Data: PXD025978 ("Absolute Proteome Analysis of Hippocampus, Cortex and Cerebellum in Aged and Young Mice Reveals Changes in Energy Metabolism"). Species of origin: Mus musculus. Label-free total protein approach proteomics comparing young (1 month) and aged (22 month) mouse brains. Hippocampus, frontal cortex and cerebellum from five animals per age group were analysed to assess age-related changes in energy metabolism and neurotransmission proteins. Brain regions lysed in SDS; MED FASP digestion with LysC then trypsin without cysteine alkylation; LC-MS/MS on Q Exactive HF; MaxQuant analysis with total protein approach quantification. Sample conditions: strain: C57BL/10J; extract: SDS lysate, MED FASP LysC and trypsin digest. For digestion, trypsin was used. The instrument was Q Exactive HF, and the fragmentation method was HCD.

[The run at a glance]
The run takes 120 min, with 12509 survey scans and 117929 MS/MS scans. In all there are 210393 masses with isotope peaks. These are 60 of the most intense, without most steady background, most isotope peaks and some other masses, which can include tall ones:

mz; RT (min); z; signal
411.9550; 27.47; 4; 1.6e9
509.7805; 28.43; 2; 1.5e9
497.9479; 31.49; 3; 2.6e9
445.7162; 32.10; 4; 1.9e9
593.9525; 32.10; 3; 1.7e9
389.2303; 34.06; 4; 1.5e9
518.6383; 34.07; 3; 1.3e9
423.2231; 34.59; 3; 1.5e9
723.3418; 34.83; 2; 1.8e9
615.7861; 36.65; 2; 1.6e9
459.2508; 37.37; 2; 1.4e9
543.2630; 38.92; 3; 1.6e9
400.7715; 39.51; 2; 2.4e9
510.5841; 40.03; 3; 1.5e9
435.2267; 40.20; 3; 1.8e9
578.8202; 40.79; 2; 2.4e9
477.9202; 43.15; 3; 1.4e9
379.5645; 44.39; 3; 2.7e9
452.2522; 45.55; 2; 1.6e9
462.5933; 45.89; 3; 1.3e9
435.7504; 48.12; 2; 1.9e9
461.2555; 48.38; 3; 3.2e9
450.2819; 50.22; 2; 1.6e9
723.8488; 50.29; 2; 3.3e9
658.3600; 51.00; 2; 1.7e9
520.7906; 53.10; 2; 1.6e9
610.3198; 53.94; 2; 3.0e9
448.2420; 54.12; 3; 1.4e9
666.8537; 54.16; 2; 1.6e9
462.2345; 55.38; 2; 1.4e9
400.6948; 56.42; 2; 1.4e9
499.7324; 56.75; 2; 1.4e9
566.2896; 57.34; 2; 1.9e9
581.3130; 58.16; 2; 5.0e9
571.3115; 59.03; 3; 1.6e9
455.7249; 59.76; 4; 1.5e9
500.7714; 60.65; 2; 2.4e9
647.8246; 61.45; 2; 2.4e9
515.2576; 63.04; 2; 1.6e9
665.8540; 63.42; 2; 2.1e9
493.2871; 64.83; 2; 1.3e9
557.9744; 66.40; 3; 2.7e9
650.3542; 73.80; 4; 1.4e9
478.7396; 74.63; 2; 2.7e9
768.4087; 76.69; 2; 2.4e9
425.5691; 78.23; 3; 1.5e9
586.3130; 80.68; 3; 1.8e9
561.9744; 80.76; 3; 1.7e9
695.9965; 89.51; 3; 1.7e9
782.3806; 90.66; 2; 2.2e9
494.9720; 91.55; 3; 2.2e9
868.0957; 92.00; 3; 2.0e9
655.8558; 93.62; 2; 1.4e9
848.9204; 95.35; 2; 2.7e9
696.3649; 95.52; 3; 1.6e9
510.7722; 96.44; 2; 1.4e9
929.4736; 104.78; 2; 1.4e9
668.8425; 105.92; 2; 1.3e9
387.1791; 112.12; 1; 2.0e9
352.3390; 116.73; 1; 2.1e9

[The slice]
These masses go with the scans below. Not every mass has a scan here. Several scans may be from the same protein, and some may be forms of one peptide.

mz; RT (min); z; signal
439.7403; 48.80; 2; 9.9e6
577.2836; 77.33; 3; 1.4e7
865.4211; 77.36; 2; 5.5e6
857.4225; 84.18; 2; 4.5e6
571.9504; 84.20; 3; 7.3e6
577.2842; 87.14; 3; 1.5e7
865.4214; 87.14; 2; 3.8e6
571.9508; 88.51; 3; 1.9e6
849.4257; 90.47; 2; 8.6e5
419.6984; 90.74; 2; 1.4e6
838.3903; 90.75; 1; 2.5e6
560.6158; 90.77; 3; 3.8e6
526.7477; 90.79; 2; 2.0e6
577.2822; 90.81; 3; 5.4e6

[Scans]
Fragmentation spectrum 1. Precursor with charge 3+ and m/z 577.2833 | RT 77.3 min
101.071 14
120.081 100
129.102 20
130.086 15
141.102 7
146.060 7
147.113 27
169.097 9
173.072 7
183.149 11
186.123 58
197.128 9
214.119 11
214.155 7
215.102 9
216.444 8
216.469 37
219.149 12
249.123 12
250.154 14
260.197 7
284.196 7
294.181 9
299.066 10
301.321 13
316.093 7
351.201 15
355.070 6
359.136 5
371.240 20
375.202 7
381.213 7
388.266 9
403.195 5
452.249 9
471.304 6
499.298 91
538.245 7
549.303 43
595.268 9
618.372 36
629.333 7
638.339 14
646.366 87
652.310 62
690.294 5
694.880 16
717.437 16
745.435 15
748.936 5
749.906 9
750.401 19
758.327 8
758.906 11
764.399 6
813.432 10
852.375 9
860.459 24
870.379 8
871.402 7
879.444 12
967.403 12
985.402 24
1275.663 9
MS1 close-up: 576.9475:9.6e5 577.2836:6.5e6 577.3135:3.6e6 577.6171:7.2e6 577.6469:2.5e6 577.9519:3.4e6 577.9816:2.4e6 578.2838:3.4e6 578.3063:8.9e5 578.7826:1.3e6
Leading candidate: RTIQFVDW(diox)CPTGFK
Confidence in the match: probable, 90%
Competing matches: none
Explained peaks: imm. F 120.08; b4 499.30; b5 646.37; y6 652.31; b3++ 186.12; y5 549.30; a5 618.37; y1 147.11; b7 860.46; y8 985.40; b3 371.24; y1-H2O 129.10; a6 717.44; y1-NH3 130.09; y3 351.20; b6 745.44; b4++ 250.15; imm. Q 101.07; y8-H2O 967.40; int. VD 215.10; y7-H2O 852.38; y4 452.25; y2 294.18; y7 870.38; b5-NH3 629.33; int. QFV 375.20; a4 471.30; int. CPTG 359.14; int. PTGF 403.20

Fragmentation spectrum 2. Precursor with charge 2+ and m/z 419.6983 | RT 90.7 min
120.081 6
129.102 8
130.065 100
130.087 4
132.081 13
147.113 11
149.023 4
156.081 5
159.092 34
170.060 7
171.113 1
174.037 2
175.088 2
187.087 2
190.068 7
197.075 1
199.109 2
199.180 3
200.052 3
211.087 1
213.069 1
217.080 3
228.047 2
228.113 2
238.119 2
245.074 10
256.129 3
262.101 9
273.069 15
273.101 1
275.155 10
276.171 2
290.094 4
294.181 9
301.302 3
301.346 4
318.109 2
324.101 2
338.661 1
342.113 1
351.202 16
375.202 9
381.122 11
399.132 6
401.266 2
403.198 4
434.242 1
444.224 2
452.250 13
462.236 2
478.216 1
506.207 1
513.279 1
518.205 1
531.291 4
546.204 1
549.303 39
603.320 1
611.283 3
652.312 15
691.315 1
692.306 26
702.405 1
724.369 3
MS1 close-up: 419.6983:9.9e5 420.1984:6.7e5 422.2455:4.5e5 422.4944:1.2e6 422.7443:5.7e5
Compared with scan 1, the neutral mass is about 891.45 Da lighter. Recurring here: scan 1's y1, y2, y3, y4, y5 and y6.
Leading candidate: WCPTGFK
Confidence in the match: confident, 99%
Competing matches: none
Explained peaks: y5 549.30; imm. W 159.09; y3 351.20; y6 652.31; y4 452.25; y1 147.11; y5++ 275.16; a2 262.10; y2 294.18; y1-H2O 129.10; imm. F 120.08; b2 290.09; y1-NH3 130.09; int. PTGF 403.20; y5-H2O 531.29; int. PTG 256.13; y2-H2O 276.17; int. PTG-H2O 238.12; y4-H2O 434.24

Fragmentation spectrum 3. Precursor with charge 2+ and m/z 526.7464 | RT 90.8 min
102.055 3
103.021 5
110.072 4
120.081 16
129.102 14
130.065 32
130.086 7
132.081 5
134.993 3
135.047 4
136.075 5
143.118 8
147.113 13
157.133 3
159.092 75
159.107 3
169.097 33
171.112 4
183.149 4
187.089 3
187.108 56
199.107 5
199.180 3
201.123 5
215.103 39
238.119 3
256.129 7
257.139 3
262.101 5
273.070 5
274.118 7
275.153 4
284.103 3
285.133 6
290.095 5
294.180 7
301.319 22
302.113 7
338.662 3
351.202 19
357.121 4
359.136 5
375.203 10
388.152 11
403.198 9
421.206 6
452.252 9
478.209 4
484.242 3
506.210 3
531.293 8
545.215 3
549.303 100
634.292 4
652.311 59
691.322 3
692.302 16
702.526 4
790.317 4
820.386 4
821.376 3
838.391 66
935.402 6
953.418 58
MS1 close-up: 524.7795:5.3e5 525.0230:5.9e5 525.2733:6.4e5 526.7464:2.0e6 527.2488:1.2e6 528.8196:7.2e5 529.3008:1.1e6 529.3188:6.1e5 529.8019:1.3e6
Against scan 2, the neutral mass is about 214.10 Da heavier. Recurring here: scan 2's y1, y2, y3, y4, y5, y5++ and y6.
Leading candidate: VDWCPTGFK
Confidence in the match: confident, 99%
Competing matches: none
Explained peaks: y5 549.30; imm. W 159.09; y7 838.39; y6 652.31; y8 953.42; a2 187.11; b2 215.10; y3 351.20; imm. F 120.08; y1-H2O 129.10; y1 147.11; y4 452.25; int. PTGF 403.20; y5-H2O 531.29; int. DW-CO 274.12; int. DW 302.11; int. PTG 256.13; y2 294.18; y1-NH3 130.09; y8-H2O 935.40; int. WC 290.10; int. CPTG 359.14; int. PT 199.11; int. WC-CO 262.10; y5++ 275.15; int. PT-CO 171.11; y7-H2O 820.39; int. PTG-H2O 238.12

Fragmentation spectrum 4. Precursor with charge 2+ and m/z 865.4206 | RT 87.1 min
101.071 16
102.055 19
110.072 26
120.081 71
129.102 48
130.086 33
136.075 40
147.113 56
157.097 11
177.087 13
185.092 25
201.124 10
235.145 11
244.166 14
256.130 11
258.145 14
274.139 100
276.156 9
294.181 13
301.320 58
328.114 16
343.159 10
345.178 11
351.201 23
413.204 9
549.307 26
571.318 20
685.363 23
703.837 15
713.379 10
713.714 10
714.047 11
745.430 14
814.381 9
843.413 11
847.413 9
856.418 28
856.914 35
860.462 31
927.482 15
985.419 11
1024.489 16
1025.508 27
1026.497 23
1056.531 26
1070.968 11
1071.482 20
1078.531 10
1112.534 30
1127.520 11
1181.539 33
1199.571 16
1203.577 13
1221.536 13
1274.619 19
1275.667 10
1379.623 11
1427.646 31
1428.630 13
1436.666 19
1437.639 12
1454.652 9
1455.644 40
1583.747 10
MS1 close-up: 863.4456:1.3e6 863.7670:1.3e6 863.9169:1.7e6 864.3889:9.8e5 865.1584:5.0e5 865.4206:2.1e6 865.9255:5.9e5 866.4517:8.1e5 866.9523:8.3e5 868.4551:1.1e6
Same neutral mass as scan 1, in a different charge state, but 10 min later. Recurring here: that scan's b6, b7, y1, y2, y3, y5 and y8.
Leading candidate: RTIQFVDW(diox)CPTGFK
Confidence in the match: probable, 90%
Competing matches: none
Explained peaks: imm. F 120.08; y1 147.11; y1-H2O 129.10; y12-NH3 1455.64; precursor-NH3++ 856.91; y1-NH3 130.09; b9 1181.54; b7 860.46; precursor-H2O++ 856.42; y5 549.31; y3 351.20; b12 1436.67; imm. Q 101.07; b6 745.43; y2 294.18; int. PTG 256.13; b11 1379.62; y8 985.42; b8 1078.53; b13 1583.75; y12-H2O 1454.65

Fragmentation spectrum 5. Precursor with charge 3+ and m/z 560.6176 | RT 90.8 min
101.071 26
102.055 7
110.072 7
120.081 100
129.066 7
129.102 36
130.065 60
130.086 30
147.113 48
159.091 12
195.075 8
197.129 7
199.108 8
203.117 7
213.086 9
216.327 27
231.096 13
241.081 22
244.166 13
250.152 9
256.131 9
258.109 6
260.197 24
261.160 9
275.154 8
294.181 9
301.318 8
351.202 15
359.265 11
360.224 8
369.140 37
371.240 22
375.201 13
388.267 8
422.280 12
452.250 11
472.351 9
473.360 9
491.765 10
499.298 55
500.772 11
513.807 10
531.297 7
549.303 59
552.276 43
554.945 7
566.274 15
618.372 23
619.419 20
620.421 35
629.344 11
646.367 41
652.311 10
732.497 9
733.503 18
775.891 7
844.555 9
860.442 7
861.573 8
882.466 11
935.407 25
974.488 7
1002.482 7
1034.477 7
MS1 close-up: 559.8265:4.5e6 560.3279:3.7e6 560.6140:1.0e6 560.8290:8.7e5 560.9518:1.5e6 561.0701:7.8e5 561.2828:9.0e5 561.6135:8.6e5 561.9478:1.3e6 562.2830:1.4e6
Compared with scan 4, the neutral mass is about 50.00 Da lighter. The peaks in common include that scan's y1, y2, y3 and y5. Moved by the same mass: that scan's y8 to 935.41.
Leading candidate: RTIQFVD(-h2o)WCPTGFK
Confidence in the match: probable, 85%
Competing matches: none
Explained peaks: imm. F 120.08; y5 549.30; b4 499.30; y1 147.11; b5 646.37; y1-H2O 129.10; y1-NH3 130.09; imm. Q 101.07; y8 935.41; a5 618.37; b3 371.24; b9++ 566.27; y3 351.20; int. QFV 375.20; imm. W 159.09; y4 452.25; b5-NH3 629.34; y6 652.31; b4++ 250.15; y2 294.18; int. PTG 256.13; y5++ 275.15; int. PT 199.11; precursor-NH3+++ 554.95; y9 1034.48; y5-H2O 531.30

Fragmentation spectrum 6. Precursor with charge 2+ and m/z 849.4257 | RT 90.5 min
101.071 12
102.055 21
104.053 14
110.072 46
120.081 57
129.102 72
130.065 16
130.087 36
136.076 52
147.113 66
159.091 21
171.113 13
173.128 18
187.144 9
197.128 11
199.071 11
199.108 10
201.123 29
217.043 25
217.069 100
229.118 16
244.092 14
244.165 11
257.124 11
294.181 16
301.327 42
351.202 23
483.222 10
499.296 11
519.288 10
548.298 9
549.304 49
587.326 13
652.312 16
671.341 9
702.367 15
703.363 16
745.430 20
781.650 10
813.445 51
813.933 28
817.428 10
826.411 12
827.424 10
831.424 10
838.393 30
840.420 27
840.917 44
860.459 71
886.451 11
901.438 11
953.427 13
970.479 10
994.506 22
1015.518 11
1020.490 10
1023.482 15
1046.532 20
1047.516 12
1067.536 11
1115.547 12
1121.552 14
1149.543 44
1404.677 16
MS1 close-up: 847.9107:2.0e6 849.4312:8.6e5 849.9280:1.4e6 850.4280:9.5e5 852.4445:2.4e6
Compared with scan 5, this peptide measures about 18.01 Da heavier. Recurring here: scan 5's b4, y1, y2, y3, y5 and y6. Moved by the same mass: scan 5's y8 to 953.43.
Leading candidate: RTIQFVDWCPTGFK
Confidence in the match: confident, 99%
Competing matches: none
Explained peaks: y1-H2O 129.10; b7 860.46; y1 147.11; imm. F 120.08; y5 549.30; precursor-NH3++ 840.92; b9 1149.54; y1-NH3 130.09; y7 838.39; precursor-H2O++ 840.42; y3 351.20; imm. W 159.09; b6 745.43; b8 1046.53; y2 294.18; y6 652.31; b12 1404.68; a9 1121.55; y8 953.43; imm. Q 101.07; b4 499.30

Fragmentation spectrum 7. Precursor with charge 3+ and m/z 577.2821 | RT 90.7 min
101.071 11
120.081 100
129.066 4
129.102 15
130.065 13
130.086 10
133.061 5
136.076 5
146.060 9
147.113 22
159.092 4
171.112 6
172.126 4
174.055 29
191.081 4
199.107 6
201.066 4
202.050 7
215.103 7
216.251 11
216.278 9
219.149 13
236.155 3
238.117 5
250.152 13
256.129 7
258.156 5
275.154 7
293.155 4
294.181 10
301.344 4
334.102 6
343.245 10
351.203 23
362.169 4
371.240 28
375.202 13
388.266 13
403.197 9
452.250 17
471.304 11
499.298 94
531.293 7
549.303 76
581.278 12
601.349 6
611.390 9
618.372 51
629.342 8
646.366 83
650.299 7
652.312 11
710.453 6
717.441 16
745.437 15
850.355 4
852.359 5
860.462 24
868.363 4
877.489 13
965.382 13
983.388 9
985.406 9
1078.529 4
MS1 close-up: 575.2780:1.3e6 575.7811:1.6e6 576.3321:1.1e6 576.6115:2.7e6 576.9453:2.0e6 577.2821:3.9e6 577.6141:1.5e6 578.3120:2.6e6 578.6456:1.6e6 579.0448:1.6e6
Same neutral mass as scan 4, at another charge, but 4 min later. The peaks in common include scan 4's b6, b7, b8, y1, y2, y3, y5 and y8.
Leading candidate: RTIQFVDW(diox)CPTGFK
Confidence in the match: probable, 90%
Competing matches: none
Explained peaks: imm. F 120.08; b4 499.30; b5 646.37; y5 549.30; a5 618.37; b3 371.24; b7 860.46; y3 351.20; y1 147.11; y4 452.25; a6 717.44; b6 745.44; y1-H2O 129.10; b4++ 250.15; int. QFV 375.20; a4 471.30; y6 652.31; imm. Q 101.07; y2 294.18; y1-NH3 130.09; a3 343.25; int. PTGF 403.20; y8 985.41; b5-NH3 629.34; y5++ 275.15; int. VD 215.10; y5-H2O 531.29; int. PTG 256.13; int. PT-CO 171.11; int. DW(diox) 334.10; int. PT 199.11; b2 258.16; int. PTG-H2O 238.12; int. FVD 362.17; imm. W 159.09; b8 1078.53

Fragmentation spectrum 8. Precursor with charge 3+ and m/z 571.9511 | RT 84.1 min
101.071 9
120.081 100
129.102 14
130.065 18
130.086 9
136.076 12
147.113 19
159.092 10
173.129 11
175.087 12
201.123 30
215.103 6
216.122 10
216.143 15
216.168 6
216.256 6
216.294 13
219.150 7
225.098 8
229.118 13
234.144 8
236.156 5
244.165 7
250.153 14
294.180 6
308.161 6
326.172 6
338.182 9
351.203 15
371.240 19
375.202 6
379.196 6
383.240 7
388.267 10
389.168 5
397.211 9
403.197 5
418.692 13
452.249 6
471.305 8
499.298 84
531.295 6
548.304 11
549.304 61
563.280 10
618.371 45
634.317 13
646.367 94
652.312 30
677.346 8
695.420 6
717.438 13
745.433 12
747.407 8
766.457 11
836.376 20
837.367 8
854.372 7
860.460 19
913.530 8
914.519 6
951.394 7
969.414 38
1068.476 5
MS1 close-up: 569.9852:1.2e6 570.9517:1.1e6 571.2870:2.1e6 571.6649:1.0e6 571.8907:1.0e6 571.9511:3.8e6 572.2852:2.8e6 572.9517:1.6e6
Relative to scan 6, this peptide measures about 15.99 Da heavier. The peaks in common include scan 6's b4, b6, b7, y1, y2, y3, y5 and y6. Shifted by that mass: that scan's y8 to 969.41.
Leading candidate: RTIQFVDW(ox)CPTGFK
Confidence in the match: probable, 90%
Competing matches: none
Explained peaks: imm. F 120.08; b5 646.37; b4 499.30; y5 549.30; a5 618.37; y8 969.41; y6 652.31; y7-H2O 836.38; b3 371.24; y1 147.11; b7 860.46; y3 351.20; b4++ 250.15; y1-H2O 129.10; a6 717.44; y7-H2O++ 418.69; b6 745.43; imm. W 159.09; imm. Q 101.07; y1-NH3 130.09; y7-NH3 837.37; a4 471.31; y8-H2O 951.39; int. QFV 375.20; y2 294.18; y5-H2O 531.30; int. VD 215.10; y4 452.25; int. PTGF 403.20; y9 1068.48

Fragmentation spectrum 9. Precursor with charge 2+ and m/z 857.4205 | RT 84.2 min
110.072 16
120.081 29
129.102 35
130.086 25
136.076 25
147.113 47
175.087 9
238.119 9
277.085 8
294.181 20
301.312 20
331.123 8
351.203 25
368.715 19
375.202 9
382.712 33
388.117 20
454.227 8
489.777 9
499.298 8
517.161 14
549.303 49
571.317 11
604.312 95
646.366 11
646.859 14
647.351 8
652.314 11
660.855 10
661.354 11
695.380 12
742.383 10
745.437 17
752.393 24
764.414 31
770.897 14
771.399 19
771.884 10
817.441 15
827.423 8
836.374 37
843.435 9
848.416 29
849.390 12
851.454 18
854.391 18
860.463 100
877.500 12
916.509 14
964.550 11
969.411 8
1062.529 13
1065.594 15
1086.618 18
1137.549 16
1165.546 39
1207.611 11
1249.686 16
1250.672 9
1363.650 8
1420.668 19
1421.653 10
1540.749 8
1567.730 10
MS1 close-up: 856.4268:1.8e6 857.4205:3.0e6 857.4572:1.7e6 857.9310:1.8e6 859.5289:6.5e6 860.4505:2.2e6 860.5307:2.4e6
The same neutral mass as scan 8, in a different charge state and at about the same time. Shared peaks include that scan's b6, b7, y1, y2, y3, y5, y6 and y8.
Leading candidate: RTIQFVDW(ox)CPTGFK
Confidence in the match: probable, 90%
Competing matches: none
Explained peaks: b7 860.46; y5 549.30; y1 147.11; b9 1165.55; y7-H2O 836.37; y1-H2O 129.10; imm. F 120.08; precursor-H2O++ 848.42; y3 351.20; y1-NH3 130.09; y2 294.18; b12 1420.67; y7 854.39; b6 745.44; a9 1137.55; b8 1062.53; b5 646.37; y6 652.31; b13 1567.73; int. QFV 375.20; b7-NH3 843.44; y8 969.41; b11 1363.65; b4 499.30

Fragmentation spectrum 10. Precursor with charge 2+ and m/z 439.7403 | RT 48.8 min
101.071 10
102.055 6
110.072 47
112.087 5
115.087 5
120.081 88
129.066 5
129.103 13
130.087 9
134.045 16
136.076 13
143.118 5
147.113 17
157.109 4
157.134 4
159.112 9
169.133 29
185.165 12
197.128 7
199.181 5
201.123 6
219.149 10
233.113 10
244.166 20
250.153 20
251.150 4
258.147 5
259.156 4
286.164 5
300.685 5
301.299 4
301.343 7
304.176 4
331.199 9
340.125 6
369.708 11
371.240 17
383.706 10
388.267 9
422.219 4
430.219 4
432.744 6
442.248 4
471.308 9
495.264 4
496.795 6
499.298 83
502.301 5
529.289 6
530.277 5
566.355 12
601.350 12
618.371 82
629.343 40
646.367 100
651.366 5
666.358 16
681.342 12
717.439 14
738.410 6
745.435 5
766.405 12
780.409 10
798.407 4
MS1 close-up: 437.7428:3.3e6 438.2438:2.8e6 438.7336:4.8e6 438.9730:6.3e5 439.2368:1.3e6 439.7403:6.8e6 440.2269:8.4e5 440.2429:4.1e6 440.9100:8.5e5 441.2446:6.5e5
Relative to scan 5, the neutral mass is about 801.36 Da lighter. Recurring here: scan 5's b3, b4, b4++ and b5. Shifted by that mass: scan 5's y8 to 134.05 (y1 here), y9 to 233.11 (y2 here).
Leading candidate: RTIQFVD
Confidence in the match: likely, 80%
Competing matches: none
Explained peaks: b5 646.37; imm. F 120.08; b4 499.30; a5 618.37; b5-NH3 629.34; b4++ 250.15; b3 371.24; y1 134.05; a6 717.44; imm. Q 101.07; y2 233.11; b6 745.44; imm. R-NH3 112.09

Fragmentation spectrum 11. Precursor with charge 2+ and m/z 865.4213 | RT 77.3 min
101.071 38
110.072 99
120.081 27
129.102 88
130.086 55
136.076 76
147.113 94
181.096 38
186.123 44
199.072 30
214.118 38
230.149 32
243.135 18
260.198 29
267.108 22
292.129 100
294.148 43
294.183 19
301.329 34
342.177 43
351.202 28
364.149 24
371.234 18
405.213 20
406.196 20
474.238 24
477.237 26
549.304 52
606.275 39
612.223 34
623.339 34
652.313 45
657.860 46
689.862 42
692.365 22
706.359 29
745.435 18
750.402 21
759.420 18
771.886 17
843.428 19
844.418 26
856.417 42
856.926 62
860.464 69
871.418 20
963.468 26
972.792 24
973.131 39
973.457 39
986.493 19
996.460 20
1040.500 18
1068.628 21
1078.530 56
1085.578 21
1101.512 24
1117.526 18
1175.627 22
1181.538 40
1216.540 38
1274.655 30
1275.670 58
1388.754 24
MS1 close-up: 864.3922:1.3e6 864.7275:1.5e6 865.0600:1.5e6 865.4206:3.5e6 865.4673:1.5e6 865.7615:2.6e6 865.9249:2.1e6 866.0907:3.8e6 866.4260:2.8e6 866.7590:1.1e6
The same neutral mass as scan 1, at another charge and at about the same time. Recurring here: scan 1's b6, b7, y1, y2, y3, y5 and y6.
Leading candidate: RTIQFVDW(diox)CPTGFK
Confidence in the match: probable, 90%
Competing matches: none
Explained peaks: y1 147.11; y1-H2O 129.10; b7 860.46; precursor-H2O++ 13C 856.93; b8 1078.53; y1-NH3 130.09; y5 549.30; y6 652.31; precursor-H2O++ 856.42; b9 1181.54; imm. Q 101.07; y3 351.20; imm. F 120.08; b7-NH3 843.43; y2 294.18; b6 745.44

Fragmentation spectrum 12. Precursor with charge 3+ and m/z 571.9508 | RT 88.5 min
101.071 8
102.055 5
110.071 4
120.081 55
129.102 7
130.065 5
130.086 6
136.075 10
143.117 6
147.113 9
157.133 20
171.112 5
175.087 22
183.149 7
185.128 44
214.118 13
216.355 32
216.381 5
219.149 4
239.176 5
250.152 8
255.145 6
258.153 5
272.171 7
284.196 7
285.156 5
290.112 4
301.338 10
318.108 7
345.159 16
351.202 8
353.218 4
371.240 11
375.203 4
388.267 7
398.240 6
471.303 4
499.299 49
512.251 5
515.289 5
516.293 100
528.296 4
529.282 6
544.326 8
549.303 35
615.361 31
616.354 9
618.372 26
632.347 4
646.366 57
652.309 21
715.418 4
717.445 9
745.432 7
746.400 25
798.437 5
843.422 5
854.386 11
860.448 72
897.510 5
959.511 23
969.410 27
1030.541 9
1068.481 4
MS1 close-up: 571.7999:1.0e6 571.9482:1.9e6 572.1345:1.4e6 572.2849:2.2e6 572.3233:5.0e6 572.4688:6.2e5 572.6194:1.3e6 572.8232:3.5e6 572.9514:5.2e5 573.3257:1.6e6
Same precursor as scan 8, but 4 min later. Shared peaks include scan 8's b5, b6, y1, y3, y5, y6, y8 and y9.
Leading candidate: RTIQFVDW(ox)CPTGFK
Confidence in the match: probable, 90%
Competing matches: none
Explained peaks: b5 646.37; imm. F 120.08; b4 499.30; y5 549.30; y8 969.41; a5 618.37; y6 652.31; y7 854.39; b3 371.24; y1 147.11; b4++ 250.15; y3 351.20; imm. Q 101.07; int. DW(ox) 318.11; y1-H2O 129.10; b6 745.43; y1-NH3 130.09; b2 258.15; y9 1068.48; a4 471.30; int. DW(ox)-CO 290.11; int. QFV 375.20

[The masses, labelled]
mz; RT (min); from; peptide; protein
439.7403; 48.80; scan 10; RTIQFVD (uncertain); Tuba1a (or a close relative), if the peptide is right
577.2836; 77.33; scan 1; RTIQFVDW(diox)CPTGFK; Tuba1a (or a close relative)
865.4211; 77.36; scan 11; RTIQFVDW(diox)CPTGFK; Tuba1a (or a close relative)
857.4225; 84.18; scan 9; RTIQFVDW(ox)CPTGFK; Tuba1a (or a close relative)
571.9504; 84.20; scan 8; RTIQFVDW(ox)CPTGFK; Tuba1a (or a close relative)
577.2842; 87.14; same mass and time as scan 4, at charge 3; RTIQFVDW(diox)CPTGFK; Tuba1a (or a close relative)
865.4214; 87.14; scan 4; RTIQFVDW(diox)CPTGFK; Tuba1a (or a close relative)
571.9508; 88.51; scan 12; RTIQFVDW(ox)CPTGFK; Tuba1a (or a close relative)
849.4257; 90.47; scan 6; RTIQFVDWCPTGFK; Tuba1a (or a close relative)
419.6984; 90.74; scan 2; WCPTGFK; Tuba1a (or a close relative)
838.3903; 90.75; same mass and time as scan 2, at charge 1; WCPTGFK; Tuba1a (or a close relative)
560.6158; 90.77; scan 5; RTIQFVD(-h2o)WCPTGFK; Tuba1a (or a close relative)
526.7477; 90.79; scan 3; VDWCPTGFK; Tuba1a (or a close relative)
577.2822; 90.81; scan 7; RTIQFVDW(diox)CPTGFK; Tuba1a (or a close relative)

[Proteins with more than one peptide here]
- Scans 1, 2, 3, 4, 5, 6, 7, 8, 9, 11 and 12: 3 peptides of Tubulin alpha-1A chain (Tuba1a, P68369). These scans cover residues 339-352 of its 451 residues. Each could also come from a close relative. Scan 10 may belong here too.